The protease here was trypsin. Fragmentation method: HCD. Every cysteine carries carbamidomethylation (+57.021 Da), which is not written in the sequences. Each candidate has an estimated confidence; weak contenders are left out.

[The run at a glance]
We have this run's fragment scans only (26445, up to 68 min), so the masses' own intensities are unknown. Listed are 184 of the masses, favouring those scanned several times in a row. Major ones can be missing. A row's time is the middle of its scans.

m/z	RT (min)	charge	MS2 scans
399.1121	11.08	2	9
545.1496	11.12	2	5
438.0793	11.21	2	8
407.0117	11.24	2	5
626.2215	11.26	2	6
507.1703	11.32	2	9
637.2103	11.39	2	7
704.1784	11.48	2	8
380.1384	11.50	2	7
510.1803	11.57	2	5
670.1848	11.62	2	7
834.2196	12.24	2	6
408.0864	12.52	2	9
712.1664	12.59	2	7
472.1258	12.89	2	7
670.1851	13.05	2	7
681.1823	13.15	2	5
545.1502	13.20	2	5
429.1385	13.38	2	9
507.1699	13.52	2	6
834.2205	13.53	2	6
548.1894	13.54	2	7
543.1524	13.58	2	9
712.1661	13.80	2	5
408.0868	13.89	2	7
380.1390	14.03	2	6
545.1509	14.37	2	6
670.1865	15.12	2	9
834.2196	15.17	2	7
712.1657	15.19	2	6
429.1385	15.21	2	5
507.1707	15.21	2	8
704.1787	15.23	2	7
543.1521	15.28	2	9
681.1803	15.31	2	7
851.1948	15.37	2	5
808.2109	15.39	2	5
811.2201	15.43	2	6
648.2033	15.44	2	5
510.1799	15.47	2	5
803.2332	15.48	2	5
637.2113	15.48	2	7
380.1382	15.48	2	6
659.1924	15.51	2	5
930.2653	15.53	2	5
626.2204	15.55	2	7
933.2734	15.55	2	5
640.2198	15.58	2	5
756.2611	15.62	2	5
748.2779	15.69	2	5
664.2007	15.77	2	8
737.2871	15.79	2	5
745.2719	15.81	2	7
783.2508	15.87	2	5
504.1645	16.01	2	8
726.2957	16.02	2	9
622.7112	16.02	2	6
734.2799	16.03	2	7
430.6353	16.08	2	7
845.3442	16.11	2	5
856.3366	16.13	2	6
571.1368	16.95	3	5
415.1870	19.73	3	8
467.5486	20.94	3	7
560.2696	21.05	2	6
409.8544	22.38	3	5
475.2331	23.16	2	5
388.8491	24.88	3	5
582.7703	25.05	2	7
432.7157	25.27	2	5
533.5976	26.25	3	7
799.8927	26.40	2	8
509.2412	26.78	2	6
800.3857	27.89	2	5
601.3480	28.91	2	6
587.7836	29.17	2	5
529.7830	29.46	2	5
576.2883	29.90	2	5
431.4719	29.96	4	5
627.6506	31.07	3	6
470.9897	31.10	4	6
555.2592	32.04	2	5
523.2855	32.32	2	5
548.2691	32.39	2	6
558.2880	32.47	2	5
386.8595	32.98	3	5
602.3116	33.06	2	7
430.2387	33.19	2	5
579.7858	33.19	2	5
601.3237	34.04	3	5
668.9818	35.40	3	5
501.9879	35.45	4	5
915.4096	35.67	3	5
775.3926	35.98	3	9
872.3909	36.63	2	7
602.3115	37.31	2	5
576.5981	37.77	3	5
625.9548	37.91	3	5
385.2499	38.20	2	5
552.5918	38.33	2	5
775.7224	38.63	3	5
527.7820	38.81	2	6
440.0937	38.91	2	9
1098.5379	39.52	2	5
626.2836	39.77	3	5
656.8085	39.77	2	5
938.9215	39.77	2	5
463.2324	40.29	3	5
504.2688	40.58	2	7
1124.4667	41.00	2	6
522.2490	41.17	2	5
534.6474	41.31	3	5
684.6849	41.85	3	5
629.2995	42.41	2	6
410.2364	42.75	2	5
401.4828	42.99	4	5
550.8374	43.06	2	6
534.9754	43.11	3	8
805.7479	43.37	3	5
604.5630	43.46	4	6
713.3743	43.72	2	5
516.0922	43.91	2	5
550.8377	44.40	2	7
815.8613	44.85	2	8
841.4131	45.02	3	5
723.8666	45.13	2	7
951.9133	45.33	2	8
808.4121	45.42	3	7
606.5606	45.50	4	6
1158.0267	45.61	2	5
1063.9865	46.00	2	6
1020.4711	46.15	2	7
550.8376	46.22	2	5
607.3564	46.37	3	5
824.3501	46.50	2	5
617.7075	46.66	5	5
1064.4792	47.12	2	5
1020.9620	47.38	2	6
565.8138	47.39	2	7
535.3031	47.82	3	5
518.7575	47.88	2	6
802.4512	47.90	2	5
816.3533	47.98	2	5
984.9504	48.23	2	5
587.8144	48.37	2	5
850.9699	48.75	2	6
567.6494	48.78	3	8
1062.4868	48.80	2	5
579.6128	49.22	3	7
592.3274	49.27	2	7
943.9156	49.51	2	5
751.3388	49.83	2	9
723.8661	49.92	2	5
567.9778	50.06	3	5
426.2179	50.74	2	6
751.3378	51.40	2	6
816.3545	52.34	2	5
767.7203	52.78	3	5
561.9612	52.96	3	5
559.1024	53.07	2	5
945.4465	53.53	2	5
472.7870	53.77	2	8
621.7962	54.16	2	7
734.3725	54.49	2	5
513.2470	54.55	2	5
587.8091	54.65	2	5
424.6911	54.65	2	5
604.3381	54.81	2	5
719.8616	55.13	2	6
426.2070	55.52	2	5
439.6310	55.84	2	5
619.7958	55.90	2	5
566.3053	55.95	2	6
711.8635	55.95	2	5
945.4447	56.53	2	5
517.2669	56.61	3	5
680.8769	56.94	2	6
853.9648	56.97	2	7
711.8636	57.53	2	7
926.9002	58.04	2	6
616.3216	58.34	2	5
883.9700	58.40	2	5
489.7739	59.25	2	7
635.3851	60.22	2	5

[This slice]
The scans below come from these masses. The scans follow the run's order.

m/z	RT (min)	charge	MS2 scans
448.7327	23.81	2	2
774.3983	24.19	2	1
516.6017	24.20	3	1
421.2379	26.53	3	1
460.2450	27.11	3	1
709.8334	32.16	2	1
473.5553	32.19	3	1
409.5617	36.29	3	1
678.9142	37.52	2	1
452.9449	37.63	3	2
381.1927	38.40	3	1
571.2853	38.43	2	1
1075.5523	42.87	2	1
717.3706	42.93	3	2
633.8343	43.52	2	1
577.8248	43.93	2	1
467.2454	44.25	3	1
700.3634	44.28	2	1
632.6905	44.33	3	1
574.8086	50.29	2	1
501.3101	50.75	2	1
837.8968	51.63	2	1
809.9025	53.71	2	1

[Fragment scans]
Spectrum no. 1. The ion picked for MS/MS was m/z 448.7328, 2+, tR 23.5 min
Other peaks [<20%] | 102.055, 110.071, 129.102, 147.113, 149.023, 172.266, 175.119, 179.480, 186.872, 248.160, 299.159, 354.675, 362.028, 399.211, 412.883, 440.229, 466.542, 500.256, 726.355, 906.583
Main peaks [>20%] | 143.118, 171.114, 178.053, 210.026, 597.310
Interpretation: AVEPTSHR (prob. 98%)
Identified fragments: y1+ = 175.119; y3+ = 399.211; y4+ = 500.256; y5+ = 597.310; y5++ = 299.159; y6+ = 726.355; b2+ = 171.114; y6-H2O++ = 354.675; a2+ = 143.118; imm. E = 102.055; imm. H = 110.071

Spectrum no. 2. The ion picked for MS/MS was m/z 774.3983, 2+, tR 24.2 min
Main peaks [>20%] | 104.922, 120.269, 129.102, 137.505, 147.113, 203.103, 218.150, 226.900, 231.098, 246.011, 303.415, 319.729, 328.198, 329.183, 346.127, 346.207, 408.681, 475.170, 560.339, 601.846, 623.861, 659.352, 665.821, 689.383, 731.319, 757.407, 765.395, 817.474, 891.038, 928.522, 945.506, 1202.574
Interpretation: TEDEKQKETIQAK (prob. 99%)
Identified fragments: y1+ = 147.113; y2+ = 218.150; y3+ = 346.207; y5+ = 560.339; y6+ = 689.383; y7+ = 817.474; y10++ = 601.846; y11++ = 659.352; b2+ = 231.098; b3+ = 346.127; b4+ = 475.170; b6+ = 731.319; b10+ = 1202.574; b11++ = 665.821; y1-H2O+ = 129.102; y3-H2O+ = 328.198; y3-NH3+ = 329.183; y8-NH3+ = 928.522; a2+ = 203.103; parent-H2O++ = 765.395

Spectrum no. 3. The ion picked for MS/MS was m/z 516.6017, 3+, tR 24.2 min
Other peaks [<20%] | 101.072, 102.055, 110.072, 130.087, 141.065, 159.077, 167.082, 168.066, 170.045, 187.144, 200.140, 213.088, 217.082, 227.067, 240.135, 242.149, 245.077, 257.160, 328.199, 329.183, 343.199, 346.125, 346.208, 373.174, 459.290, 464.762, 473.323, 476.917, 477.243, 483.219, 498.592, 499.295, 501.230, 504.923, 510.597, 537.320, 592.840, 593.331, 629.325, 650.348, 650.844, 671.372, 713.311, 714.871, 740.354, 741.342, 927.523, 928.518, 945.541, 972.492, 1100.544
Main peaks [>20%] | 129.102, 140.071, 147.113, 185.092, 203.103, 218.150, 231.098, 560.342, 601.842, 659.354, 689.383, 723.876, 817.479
Same neutral mass as scan 2, in a different charge state and at about the same time. Recurring here: that scan's y1+, y2+, y3+, y5+, y6+, y7+, y10++ and y11++.
Interpretation: TEDEKQKETIQAK (prob. 99%)
Identified fragments: y1+ = 147.113; y2+ = 218.150; y3+ = 346.208; y4+ = 459.290; y5+ = 560.342; y6+ = 689.383; y7+ = 817.479; y8+ = 945.541; y9++ = 537.320; y10++ = 601.842; y11++ = 659.354; y12++ = 723.876; b2+ = 231.098; b3+ = 346.125; y1-H2O+ = 129.102; y1-NH3+ = 130.087; y2-H2O+ = 200.140; y3-H2O+ = 328.199; y3-NH3+ = 329.183; y6-H2O+ = 671.372; y8-H2O+ = 927.523; y8-NH3+ = 928.518; y8-NH3++ = 464.762; y10-H2O++ = 592.840; y10-NH3++ = 593.331; y11-H2O++ = 650.348; y11-NH3++ = 650.844; y12-H2O++ = 714.871; b2-H2O+ = 213.088; b6-H2O+ = 713.311; a2+ = 203.103; parent-H2O+++ = 510.597; int ED-CO = 217.082; int ED-H2O = 227.067; int IQ = 242.149; int ED = 245.077; int KQ = 257.160; int TIQ = 343.199; int DEK = 373.174; int DEKQ = 501.230; imm. Q = 101.072; imm. E = 102.055

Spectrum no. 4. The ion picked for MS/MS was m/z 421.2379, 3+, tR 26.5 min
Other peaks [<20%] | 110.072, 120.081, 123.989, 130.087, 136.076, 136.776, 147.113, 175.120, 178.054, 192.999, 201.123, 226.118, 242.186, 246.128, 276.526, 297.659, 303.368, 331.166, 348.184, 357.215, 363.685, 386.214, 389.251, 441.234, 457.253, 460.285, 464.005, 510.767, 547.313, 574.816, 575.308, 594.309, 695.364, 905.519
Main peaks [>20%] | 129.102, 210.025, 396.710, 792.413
Interpretation: LKDIPTHANPR (prob. 99%)
Identified fragments: y1+ = 175.120; y3+ = 386.214; y4+ = 457.253; y5+ = 594.309; y5++ = 297.659; y6+ = 695.364; y6++ = 348.184; y7+ = 792.413; y7++ = 396.710; y9++ = 510.767; y10++ = 574.816; b2+ = 242.186; b3+ = 357.215; imm. H = 110.072

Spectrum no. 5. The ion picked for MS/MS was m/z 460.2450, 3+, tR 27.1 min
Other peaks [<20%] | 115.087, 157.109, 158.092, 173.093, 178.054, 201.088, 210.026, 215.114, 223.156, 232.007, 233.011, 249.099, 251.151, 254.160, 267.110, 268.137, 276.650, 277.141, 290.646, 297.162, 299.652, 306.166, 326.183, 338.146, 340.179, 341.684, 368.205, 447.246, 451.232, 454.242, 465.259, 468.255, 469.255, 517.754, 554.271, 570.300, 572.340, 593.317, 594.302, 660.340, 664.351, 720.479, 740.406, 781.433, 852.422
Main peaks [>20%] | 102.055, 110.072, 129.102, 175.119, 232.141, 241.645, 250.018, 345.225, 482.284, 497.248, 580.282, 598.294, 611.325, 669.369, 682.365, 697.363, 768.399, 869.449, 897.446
Interpretation: RPNETVAEHIGR (prob. 99%)
Identified fragments: y1+ = 175.119; y2+ = 232.141; y3+ = 345.225; y4+ = 482.284; y4++ = 241.645; y5+ = 611.325; y5++ = 306.166; y6+ = 682.365; y6++ = 341.684; y7+ = 781.433; b2+ = 254.160; b3+ = 368.205; b4+ = 497.248; b5+ = 598.294; b5++ = 299.652; b6+ = 697.363; b7+ = 768.399; b8+ = 897.446; b9++ = 517.754; y1-H2O+ = 157.109; y1-NH3+ = 158.092; y2-NH3+ = 215.114; y4-NH3+ = 465.259; y5-H2O+ = 593.317; y5-NH3+ = 594.302; y5-H2O++ = 297.162; y6-H2O+ = 664.351; b5-H2O+ = 580.282; b5-H2O++ = 290.646; b6-H2O++ = 340.179; a4+ = 469.255; a5+ = 570.300; a6+ = 669.369; a7+ = 740.406; a8+ = 869.449; parent-H2O+++ = 454.242; int AE-CO = 173.093; int AE = 201.088; int HI-CO = 223.156; int EH-H2O = 249.099; int HI = 251.151; int EH = 267.110; int AEH = 338.146; int AEHI = 451.232; imm. E = 102.055; imm. H = 110.072

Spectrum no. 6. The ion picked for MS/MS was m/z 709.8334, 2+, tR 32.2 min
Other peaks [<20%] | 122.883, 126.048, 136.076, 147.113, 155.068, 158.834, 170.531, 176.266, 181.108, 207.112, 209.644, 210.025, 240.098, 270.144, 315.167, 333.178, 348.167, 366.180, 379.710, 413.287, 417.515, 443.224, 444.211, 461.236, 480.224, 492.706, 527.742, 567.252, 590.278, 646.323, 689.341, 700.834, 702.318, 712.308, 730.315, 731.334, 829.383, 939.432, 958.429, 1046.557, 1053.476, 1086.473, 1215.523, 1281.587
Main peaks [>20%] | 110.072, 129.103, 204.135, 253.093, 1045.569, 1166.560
Interpretation: HDLNSYVEQEGK (prob. 99%)
Identified fragments: y1+ = 147.113; y2+ = 204.135; y3+ = 333.178; y4+ = 461.236; y5+ = 590.278; y6+ = 689.341; y8+ = 939.432; y9+ = 1053.476; y10+ = 1166.560; y11+ = 1281.587; b2+ = 253.093; b3+ = 366.180; b4+ = 480.224; b5+ = 567.252; b6+ = 730.315; b7+ = 829.383; b8+ = 958.429; b9+ = 1086.473; b10+ = 1215.523; y1-H2O+ = 129.103; y3-H2O+ = 315.167; y4-H2O+ = 443.224; y4-NH3+ = 444.211; b3-H2O+ = 348.167; b6-H2O+ = 712.308; a6+ = 702.318; parent-H2O++ = 700.834; imm. H = 110.072; imm. Y = 136.076

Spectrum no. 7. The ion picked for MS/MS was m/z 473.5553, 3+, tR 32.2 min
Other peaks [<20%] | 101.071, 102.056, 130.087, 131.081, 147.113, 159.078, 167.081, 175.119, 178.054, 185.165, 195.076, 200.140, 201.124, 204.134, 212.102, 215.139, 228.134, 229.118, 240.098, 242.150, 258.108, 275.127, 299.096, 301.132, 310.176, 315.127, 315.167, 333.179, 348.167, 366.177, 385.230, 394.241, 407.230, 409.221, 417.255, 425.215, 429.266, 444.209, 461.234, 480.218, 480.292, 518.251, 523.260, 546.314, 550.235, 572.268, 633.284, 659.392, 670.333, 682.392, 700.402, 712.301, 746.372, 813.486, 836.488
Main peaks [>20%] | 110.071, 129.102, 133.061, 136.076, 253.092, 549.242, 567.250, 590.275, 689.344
Same neutral mass as scan 6, at another charge and at about the same time. Shared peaks include that scan's b4+, b5+, y1+, y2+, y3+, y4+, y5+ and y6+.
Interpretation: HDLNSYVEQEGK (prob. 99%)
Identified fragments: y1+ = 147.113; y2+ = 204.134; y3+ = 333.179; y4+ = 461.234; y5+ = 590.275; y6+ = 689.344; b2+ = 253.092; b3+ = 366.177; b4+ = 480.218; b5+ = 567.250; y1-H2O+ = 129.102; y1-NH3+ = 130.087; y3-H2O+ = 315.167; y4-NH3+ = 444.209; y5-H2O+ = 572.268; b3-H2O+ = 348.167; b5-H2O+ = 549.242; b5-H2O++ = 275.127; b6-H2O+ = 712.301; int LN-CO = 200.140; int DL-CO = 201.124; int LN = 228.134; int DL = 229.118; int EQ-H2O = 240.098; int EQ = 258.108; int QEG = 315.127; imm. Q = 101.071; imm. E = 102.056; imm. H = 110.071; imm. Y = 136.076

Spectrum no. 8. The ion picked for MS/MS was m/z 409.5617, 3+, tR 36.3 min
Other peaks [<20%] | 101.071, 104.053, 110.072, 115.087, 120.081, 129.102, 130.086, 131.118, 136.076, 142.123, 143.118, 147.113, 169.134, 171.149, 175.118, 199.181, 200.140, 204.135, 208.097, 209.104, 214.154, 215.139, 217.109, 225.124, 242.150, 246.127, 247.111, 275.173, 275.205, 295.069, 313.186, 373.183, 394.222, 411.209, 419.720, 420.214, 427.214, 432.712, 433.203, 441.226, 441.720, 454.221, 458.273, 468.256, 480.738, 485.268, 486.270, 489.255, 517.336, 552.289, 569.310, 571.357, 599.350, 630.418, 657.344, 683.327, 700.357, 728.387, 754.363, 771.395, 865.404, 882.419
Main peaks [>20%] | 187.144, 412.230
Interpretation: TILQAMR(+0.98)HAGK (prob. 90%)
Identified fragments: y1+ = 147.113; y2+ = 204.135; y3+ = 275.173; y4+ = 412.230; y6+ = 700.357; y7+ = 771.395; b2+ = 215.139; y1-H2O+ = 129.102; y1-NH3+ = 130.086; y4-H2O+ = 394.222; y5-NH3+ = 552.289; y6-NH3+ = 683.327; y7-NH3+ = 754.363; y8-NH3+ = 882.419; y8-NH3++ = 441.720; a2+ = 187.144; int HA = 209.104; int LQ-CO = 214.154; int LQ = 242.150; int LQA = 313.186; imm. Q = 101.071; imm. M = 104.053; imm. H = 110.072

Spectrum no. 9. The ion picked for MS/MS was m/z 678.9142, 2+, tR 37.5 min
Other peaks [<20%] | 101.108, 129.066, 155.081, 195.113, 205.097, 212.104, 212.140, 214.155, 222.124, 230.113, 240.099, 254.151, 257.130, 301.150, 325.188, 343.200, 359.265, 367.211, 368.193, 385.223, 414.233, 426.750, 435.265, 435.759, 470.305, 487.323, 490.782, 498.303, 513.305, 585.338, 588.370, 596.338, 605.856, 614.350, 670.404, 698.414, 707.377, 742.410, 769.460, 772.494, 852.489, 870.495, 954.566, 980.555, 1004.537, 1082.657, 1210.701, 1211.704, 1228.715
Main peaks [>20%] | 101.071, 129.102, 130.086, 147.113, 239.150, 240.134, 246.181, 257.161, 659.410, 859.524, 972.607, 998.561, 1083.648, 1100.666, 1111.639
Interpretation: KQQISLATQLVK (prob. 99%)
Identified fragments: y1+ = 147.113; y2+ = 246.181; y3+ = 359.265; y4+ = 487.323; y5+ = 588.370; y6+ = 659.410; y7+ = 772.494; y8+ = 859.524; y9+ = 972.607; y10+ = 1100.666; y11+ = 1228.715; b2+ = 257.161; b3+ = 385.223; b4+ = 498.303; b5+ = 585.338; b6+ = 698.414; b7+ = 769.460; b8+ = 870.495; b8++ = 435.759; b9+ = 998.561; b10+ = 1111.639; b11+ = 1210.701; b11++ = 605.856; y1-H2O+ = 129.102; y1-NH3+ = 130.086; y4-NH3+ = 470.305; y10-H2O+ = 1082.657; y10-NH3+ = 1083.648; y11-NH3+ = 1211.704; b2-H2O+ = 239.150; b2-NH3+ = 240.134; b3-H2O+ = 367.211; b3-NH3+ = 368.193; b8-H2O+ = 852.489; b8-H2O++ = 426.750; b9-H2O+ = 980.555; b9-H2O++ = 490.782; a1+ = 101.108; parent-NH3++ = 670.404; int TQ-H2O = 212.104; int TQ = 230.113; int ATQ = 301.150; int TQL-H2O = 325.188; int TQL = 343.200; int LATQ = 414.233; imm. Q = 101.071

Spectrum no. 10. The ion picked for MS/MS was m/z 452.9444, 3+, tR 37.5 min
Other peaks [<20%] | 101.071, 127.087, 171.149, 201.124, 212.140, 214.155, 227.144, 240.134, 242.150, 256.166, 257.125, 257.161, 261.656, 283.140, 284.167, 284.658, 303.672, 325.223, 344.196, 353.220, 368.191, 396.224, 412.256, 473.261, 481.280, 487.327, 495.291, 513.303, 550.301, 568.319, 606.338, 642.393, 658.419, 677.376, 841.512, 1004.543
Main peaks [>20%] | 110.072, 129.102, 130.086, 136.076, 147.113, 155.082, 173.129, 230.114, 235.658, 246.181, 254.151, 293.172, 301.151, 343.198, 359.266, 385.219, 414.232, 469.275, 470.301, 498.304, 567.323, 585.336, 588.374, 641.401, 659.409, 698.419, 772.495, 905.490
The same neutral mass as scan 9, at another charge and at about the same time. Recurring here: that scan's b6+, y1+, y2+, y3+, y4+, y5+, y6+ and y7+.
Interpretation: KQQISLATQLVK (prob. 99%)
Identified fragments: y1+ = 147.113; y2+ = 246.181; y3+ = 359.266; y4+ = 487.327; y5+ = 588.374; y6+ = 659.409; y7+ = 772.495; b2+ = 257.161; b3+ = 385.219; b4+ = 498.304; b5+ = 585.336; b5++ = 293.172; b6+ = 698.419; y1-H2O+ = 129.102; y1-NH3+ = 130.086; y4-NH3+ = 470.301; y6-H2O+ = 641.401; y8-H2O+ = 841.512; b2-NH3+ = 240.134; b3-NH3+ = 368.191; b4-NH3+ = 481.280; b5-H2O+ = 567.323; b5-H2O++ = 284.167; b5-NH3++ = 284.658; int IS-CO = 173.129; int IS = 201.124; int QI-CO = 214.155; int TQ = 230.114; int QI = 242.150; int QQ = 257.125; int ATQ-H2O = 283.140; int ATQ = 301.151; int TQL = 343.198; int LATQ = 414.232; imm. Q = 101.071

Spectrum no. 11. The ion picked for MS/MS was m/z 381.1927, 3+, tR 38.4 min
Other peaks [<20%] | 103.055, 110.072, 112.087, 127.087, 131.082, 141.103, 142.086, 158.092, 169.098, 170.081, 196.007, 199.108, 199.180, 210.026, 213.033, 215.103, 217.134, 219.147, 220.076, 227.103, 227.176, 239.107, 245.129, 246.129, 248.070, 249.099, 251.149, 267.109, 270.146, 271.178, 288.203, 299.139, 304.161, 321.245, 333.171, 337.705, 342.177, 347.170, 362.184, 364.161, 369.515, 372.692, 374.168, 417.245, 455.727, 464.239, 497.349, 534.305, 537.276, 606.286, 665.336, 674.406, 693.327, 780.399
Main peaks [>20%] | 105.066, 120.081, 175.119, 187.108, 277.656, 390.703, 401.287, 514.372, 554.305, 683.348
Interpretation: DVFPEHLER (prob. 99%)
Identified fragments: y1+ = 175.119; y2+ = 304.161; y3+ = 417.245; y4+ = 554.305; y4++ = 277.656; y5+ = 683.348; y5++ = 342.177; y6+ = 780.399; y6++ = 390.703; y7++ = 464.239; b2+ = 215.103; y1-NH3+ = 158.092; y4-NH3+ = 537.276; y5-H2O+ = 665.336; y5-H2O++ = 333.171; y7-NH3++ = 455.727; a2+ = 187.108; int PE-CO = 199.108; int FP-CO = 217.134; int PE = 227.103; int FP = 245.129; int EH-H2O = 249.099; int HL = 251.149; int EH = 267.109; int PEH = 364.161; int FPE = 374.168; int PEHLE = 606.286; imm. H = 110.072; imm. R-NH3 = 112.087; imm. F = 120.081

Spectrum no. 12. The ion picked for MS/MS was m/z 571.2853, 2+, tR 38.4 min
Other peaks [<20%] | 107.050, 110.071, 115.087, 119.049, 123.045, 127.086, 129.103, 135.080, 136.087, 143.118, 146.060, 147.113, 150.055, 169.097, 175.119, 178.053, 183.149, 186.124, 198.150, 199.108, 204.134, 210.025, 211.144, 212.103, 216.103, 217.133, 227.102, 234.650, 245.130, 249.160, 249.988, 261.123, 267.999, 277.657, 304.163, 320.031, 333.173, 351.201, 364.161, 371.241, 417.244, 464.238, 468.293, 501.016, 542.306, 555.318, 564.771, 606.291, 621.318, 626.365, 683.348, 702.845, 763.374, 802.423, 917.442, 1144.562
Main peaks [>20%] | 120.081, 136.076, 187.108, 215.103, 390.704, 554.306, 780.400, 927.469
The same neutral mass as scan 11, in a different charge state and at about the same time. The peaks in common include that scan's y2+, y3+, y4+, y4++, y5+, y6+, y6++ and y7++.
Interpretation: DVFPEHLER (prob. 99%)
Identified fragments: y1+ = 175.119; y2+ = 304.163; y3+ = 417.244; y4+ = 554.306; y4++ = 277.657; y5+ = 683.348; y6+ = 780.400; y6++ = 390.704; y7+ = 927.469; y7++ = 464.238; b2+ = 215.103; y5-H2O++ = 333.173; y6-NH3+ = 763.374; a2+ = 187.108; int PE-CO = 199.108; int FP-CO = 217.133; int PE = 227.102; int FP = 245.130; int PEH = 364.161; int PEHLE = 606.291; imm. H = 110.071; imm. F = 120.081

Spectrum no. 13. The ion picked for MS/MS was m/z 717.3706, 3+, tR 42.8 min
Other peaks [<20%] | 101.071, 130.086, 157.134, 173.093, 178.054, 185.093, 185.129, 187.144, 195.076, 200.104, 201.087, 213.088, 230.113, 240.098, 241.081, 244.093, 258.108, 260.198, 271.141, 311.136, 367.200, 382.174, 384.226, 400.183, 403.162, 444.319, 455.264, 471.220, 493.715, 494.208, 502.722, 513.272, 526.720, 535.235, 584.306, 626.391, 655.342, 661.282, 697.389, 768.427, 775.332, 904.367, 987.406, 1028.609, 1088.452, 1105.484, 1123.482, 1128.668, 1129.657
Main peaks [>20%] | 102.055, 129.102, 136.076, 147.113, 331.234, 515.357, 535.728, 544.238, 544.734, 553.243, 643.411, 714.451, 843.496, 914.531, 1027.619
Interpretation: QEYKENETTLAEAQALAIK (prob. 99%)
Identified fragments: y1+ = 147.113; y2+ = 260.198; y3+ = 331.234; y4+ = 444.319; y5+ = 515.357; y6+ = 643.411; y7+ = 714.451; y8+ = 843.496; y9+ = 914.531; y10+ = 1027.619; y11+ = 1128.668; b2+ = 258.108; b9+ = 1123.482; y1-H2O+ = 129.102; y1-NH3+ = 130.086; y6-NH3+ = 626.391; b2-H2O+ = 240.098; b2-NH3+ = 241.081; b3-H2O+ = 403.162; b5-NH3+ = 661.282; b6-NH3+ = 775.332; b7-NH3+ = 904.367; b8-H2O++ = 502.722; b9-H2O+ = 1105.484; b9-H2O++ = 553.243; a1+ = 101.071; a2+ = 230.113; int LA-CO = 157.134; int AE-CO = 173.093; int LA = 185.129; int AQ = 200.104; int AE = 201.087; int EN = 244.093; int AQA = 271.141; int AQAL = 384.226; int AEAQ = 400.183; imm. E = 102.055; imm. Y = 136.076

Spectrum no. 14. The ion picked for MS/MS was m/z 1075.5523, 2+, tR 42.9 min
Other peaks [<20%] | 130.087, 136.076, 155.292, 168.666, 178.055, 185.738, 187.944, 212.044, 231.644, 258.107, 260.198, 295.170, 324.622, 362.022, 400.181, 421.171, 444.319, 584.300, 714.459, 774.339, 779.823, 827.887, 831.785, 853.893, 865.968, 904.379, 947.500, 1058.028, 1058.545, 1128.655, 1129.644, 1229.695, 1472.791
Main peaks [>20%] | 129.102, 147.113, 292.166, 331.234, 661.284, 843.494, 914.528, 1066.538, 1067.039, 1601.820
The same neutral mass as scan 13, at another charge and at about the same time. Recurring here: scan 13's y1+, y2+, y3+, y4+, y7+, y8+, y9+ and y11+.
Interpretation: QEYKENETTLAEAQALAIK (prob. 99%)
Identified fragments: y1+ = 147.113; y2+ = 260.198; y3+ = 331.234; y4+ = 444.319; y7+ = 714.459; y8+ = 843.494; y9+ = 914.528; y11+ = 1128.655; y12+ = 1229.695; y14+ = 1472.791; y15+ = 1601.820; b2+ = 258.107; b3+ = 421.171; b15++ = 853.893; y1-H2O+ = 129.102; y1-NH3+ = 130.087; b5-NH3+ = 661.284; b6-H2O+ = 774.339; b7-NH3+ = 904.379; parent-H2O++ = 1066.538; parent-NH3++ = 1067.039; int YK = 292.166; int AEAQ = 400.181; imm. Y = 136.076

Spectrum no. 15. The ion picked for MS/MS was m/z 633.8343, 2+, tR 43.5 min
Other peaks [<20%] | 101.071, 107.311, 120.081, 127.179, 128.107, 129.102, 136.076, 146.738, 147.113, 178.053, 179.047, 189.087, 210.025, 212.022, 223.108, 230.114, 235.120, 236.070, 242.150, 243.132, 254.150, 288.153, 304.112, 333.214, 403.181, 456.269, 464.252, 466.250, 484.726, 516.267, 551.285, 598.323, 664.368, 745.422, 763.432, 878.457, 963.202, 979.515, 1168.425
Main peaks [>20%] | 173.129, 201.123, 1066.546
Interpretation: TVSTDVISMSVK (prob. 99%)
Identified fragments: y1+ = 147.113; y3+ = 333.214; y4+ = 464.252; y5+ = 551.285; y6+ = 664.368; y7+ = 763.432; y8+ = 878.457; y9+ = 979.515; y10+ = 1066.546; b2+ = 201.123; b3+ = 288.153; y1-H2O+ = 129.102; y7-H2O+ = 745.422; a2+ = 173.129; int ST = 189.087; int STD = 304.112; int VSTD = 403.181

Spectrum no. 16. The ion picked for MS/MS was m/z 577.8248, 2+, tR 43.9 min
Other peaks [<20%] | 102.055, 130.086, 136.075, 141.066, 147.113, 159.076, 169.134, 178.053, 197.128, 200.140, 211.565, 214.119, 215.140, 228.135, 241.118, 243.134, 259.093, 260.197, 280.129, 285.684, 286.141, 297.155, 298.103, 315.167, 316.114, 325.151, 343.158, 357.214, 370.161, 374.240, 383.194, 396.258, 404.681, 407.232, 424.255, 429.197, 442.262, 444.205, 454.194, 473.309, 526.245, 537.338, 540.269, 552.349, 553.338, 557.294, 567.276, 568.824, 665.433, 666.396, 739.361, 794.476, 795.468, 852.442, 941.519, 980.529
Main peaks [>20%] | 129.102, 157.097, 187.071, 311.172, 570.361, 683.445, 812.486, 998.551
Interpretation: GVGEELPVNLK (prob. 99%)
Identified fragments: y1+ = 147.113; y2+ = 260.197; y3+ = 374.240; y4+ = 473.309; y5+ = 570.361; y5++ = 285.684; y6+ = 683.445; y7+ = 812.486; y9+ = 998.551; b2+ = 157.097; b3+ = 214.119; b4+ = 343.158; y1-NH3+ = 130.086; y3-NH3+ = 357.214; y5-NH3+ = 553.338; y7-H2O+ = 794.476; y7-NH3+ = 795.468; b4-H2O+ = 325.151; b5-H2O+ = 454.194; b6-H2O+ = 567.276; a2+ = 129.102; a4+ = 315.167; parent-H2O++ = 568.824; int GE-CO = 159.076; int PV-CO = 169.134; int GE = 187.071; int PV = 197.128; int NL-CO = 200.140; int EL-CO = 215.140; int NL = 228.135; int EL = 243.134; int EE = 259.093; int VGE = 286.141; int GEE-H2O = 298.103; int PVN = 311.172; int GEE = 316.114; int LPVN = 424.255; int GEEL = 429.197; imm. E = 102.055

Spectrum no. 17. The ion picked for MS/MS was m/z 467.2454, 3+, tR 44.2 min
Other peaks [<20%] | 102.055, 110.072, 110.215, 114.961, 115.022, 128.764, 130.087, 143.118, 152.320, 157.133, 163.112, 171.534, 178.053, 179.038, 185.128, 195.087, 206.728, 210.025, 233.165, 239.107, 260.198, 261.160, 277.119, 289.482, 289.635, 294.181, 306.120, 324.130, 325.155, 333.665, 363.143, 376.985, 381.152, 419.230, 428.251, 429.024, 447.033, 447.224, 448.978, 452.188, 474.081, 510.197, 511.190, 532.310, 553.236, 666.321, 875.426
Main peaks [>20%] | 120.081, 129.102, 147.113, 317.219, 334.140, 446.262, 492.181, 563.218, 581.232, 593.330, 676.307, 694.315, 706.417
Interpretation: EGHGEALLFEGIK (prob. 99%)
Identified fragments: y1+ = 147.113; y2+ = 260.198; y3+ = 317.219; y4+ = 446.262; y5+ = 593.330; y6+ = 706.417; b3+ = 324.130; b4+ = 381.152; b5+ = 510.197; b6+ = 581.232; b7+ = 694.315; y1-H2O+ = 129.102; y1-NH3+ = 130.087; y4-H2O+ = 428.251; b3-H2O+ = 306.120; b4-H2O+ = 363.143; b5-H2O+ = 492.181; b6-H2O+ = 563.218; b7-H2O+ = 676.307; a1+ = 102.055; a6+ = 553.236; a7+ = 666.321; int AL-CO = 157.133; int AL = 185.128; int GH = 195.087; int LF-CO = 233.165; int LF = 261.160; int FE = 277.119; int FEG = 334.140; int LFEG = 447.224; imm. H = 110.072; imm. F = 120.081

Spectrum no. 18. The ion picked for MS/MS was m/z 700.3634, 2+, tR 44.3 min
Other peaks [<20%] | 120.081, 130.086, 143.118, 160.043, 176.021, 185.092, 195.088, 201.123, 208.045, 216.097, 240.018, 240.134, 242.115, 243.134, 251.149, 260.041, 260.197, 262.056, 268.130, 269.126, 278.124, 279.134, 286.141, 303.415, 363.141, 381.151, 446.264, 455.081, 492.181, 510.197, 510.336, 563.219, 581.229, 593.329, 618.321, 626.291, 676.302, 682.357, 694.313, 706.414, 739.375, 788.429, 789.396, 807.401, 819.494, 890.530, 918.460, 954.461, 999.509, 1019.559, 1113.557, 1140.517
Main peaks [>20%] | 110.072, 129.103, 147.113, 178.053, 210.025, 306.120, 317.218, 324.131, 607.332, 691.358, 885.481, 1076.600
The same neutral mass as scan 17, at another charge and at about the same time. Shared peaks include scan 17's b6+, b7+, y1+, y2+, y3+, y4+, y5+ and y6+.
Interpretation: EGHGEALLFEGIK (prob. 99%)
Identified fragments: y1+ = 147.113; y2+ = 260.197; y3+ = 317.218; y4+ = 446.264; y5+ = 593.329; y6+ = 706.414; y7+ = 819.494; y8+ = 890.530; y9+ = 1019.559; y10+ = 1076.600; y11++ = 607.332; b3+ = 324.131; b4+ = 381.151; b5+ = 510.197; b6+ = 581.229; b7+ = 694.313; b8+ = 807.401; b9+ = 954.461; b11+ = 1140.517; y1-H2O+ = 129.103; y1-NH3+ = 130.086; b3-H2O+ = 306.120; b4-H2O+ = 363.141; b5-H2O+ = 492.181; b6-H2O+ = 563.219; b7-H2O+ = 676.302; b8-H2O+ = 789.396; parent-H2O++ = 691.358; int GH = 195.088; imm. H = 110.072; imm. F = 120.081

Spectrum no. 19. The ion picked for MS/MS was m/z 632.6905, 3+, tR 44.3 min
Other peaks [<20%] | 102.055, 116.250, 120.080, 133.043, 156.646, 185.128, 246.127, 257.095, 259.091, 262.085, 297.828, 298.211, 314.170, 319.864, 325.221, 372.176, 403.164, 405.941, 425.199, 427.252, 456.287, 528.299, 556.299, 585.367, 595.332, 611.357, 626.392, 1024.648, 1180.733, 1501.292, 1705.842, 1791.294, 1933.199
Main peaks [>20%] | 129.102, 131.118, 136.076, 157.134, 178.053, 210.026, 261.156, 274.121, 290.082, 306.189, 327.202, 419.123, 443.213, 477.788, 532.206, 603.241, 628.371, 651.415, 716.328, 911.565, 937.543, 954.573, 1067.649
Interpretation: ICEEIAIIPTKPLR(+0.98)NK (prob. 80%)
Identified fragments: y2+ = 261.156; y5+ = 628.371; y8+ = 954.573; y8++ = 477.788; y9+ = 1067.649; y10+ = 1180.733; y11++ = 626.392; b2+ = 274.121; b3+ = 403.164; b4+ = 532.206; b6+ = 716.328; y1-H2O+ = 129.102; y5-NH3+ = 611.357; y8-NH3+ = 937.543; a2+ = 246.127; int IAI = 298.211; int EIA = 314.170; int PTK = 327.202; int EEI = 372.176; int CEE = 419.123; int EIAI = 427.252; int EEIA = 443.213; imm. E = 102.055; imm. C(cam) = 133.043

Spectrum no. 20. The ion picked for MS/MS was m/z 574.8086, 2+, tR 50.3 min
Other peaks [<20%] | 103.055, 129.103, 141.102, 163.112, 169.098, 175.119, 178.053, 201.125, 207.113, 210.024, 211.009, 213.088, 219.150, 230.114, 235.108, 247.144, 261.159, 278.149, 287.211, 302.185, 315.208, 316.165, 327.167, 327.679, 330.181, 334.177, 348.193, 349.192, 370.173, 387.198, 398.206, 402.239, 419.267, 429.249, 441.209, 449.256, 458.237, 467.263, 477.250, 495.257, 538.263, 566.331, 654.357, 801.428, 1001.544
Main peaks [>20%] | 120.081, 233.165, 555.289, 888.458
Interpretation: FLSFVPAPDR (prob. 99%)
Identified fragments: y1+ = 175.119; y3+ = 387.198; y4+ = 458.237; y5+ = 555.289; y5++ = 278.149; y6+ = 654.357; y6++ = 327.679; y7+ = 801.428; y8+ = 888.458; y9+ = 1001.544; b2+ = 261.159; b3+ = 348.193; b4+ = 495.257; y3-NH3+ = 370.173; y4-NH3+ = 441.209; y5-NH3+ = 538.263; b3-H2O+ = 330.181; b4-H2O+ = 477.250; a2+ = 233.165; a4+ = 467.263; int PA-CO = 141.102; int PA = 169.098; int LS = 201.125; int SF-CO = 207.113; int PD = 213.088; int FV-CO = 219.150; int SF = 235.108; int FV = 247.144; int SFV-H2O = 316.165; int SFV = 334.177; imm. F = 120.081

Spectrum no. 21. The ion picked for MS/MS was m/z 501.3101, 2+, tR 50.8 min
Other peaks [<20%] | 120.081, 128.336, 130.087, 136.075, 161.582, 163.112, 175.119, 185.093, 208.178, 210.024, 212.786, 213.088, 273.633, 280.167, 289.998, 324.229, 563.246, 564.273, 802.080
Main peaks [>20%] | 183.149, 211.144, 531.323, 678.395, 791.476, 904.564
Interpretation: PILFSVVAR (prob. 99%)
Identified fragments: y1+ = 175.119; y5+ = 531.323; y6+ = 678.395; y7+ = 791.476; y8+ = 904.564; b2+ = 211.144; b3+ = 324.229; a2+ = 183.149; imm. F = 120.081

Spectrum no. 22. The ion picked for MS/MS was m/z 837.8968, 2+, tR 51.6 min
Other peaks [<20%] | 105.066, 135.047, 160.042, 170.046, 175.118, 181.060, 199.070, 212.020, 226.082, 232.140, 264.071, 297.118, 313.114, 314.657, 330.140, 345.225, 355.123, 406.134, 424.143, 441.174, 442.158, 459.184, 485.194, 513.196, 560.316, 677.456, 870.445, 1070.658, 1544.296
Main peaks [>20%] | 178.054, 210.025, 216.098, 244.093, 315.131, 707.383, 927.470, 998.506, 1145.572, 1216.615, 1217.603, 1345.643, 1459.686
Interpretation: SQNEAFAGYFSQIGR (prob. 99%)
Identified fragments: y1+ = 175.118; y2+ = 232.140; y3+ = 345.225; y5+ = 560.316; y6+ = 707.383; y7+ = 870.445; y8+ = 927.470; y9+ = 998.506; y10+ = 1145.572; y11+ = 1216.615; y12+ = 1345.643; y13+ = 1459.686; b2+ = 216.098; b3+ = 330.140; b4+ = 459.184; b2-NH3+ = 199.070; b3-NH3+ = 313.114; b4-H2O+ = 441.174; b4-NH3+ = 442.158; b5-NH3+ = 513.196; int NE-H2O = 226.082; int NE = 244.093; int NEA-H2O = 297.118; int NEA = 315.131

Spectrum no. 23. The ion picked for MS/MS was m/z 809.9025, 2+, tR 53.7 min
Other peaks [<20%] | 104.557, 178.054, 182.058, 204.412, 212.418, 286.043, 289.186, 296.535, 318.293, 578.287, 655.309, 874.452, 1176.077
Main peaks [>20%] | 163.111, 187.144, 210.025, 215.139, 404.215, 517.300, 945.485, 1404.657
Interpretation: TIAECVADELIN(+0.98)AAK (prob. 90%)
Identified fragments: y3+ = 289.186; y4+ = 404.215; y5+ = 517.300; y8+ = 874.452; y9+ = 945.485; y13+ = 1404.657; b2+ = 215.139; a2+ = 187.144

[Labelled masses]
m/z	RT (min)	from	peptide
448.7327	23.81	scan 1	AVEPTSHR
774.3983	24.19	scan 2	TEDEKQKETIQAK
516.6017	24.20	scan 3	TEDEKQKETIQAK
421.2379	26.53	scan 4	LKDIPTHANPR
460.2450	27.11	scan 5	RPNETVAEHIGR
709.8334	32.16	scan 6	HDLNSYVEQEGK
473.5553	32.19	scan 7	HDLNSYVEQEGK
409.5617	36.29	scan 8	TILQAMR(+0.98)HAGK
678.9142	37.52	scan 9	KQQISLATQLVK
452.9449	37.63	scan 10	KQQISLATQLVK
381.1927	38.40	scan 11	DVFPEHLER
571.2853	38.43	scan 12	DVFPEHLER
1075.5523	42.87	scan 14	QEYKENETTLAEAQALAIK
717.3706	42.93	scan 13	QEYKENETTLAEAQALAIK
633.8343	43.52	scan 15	TVSTDVISMSVK
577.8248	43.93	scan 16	GVGEELPVNLK
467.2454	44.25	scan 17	EGHGEALLFEGIK
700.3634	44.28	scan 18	EGHGEALLFEGIK
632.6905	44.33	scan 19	ICEEIAIIPTKPLR(+0.98)NK (uncertain)
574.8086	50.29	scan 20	FLSFVPAPDR
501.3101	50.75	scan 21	PILFSVVAR
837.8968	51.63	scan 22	SQNEAFAGYFSQIGR
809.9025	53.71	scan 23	TIAECVADELIN(+0.98)AAK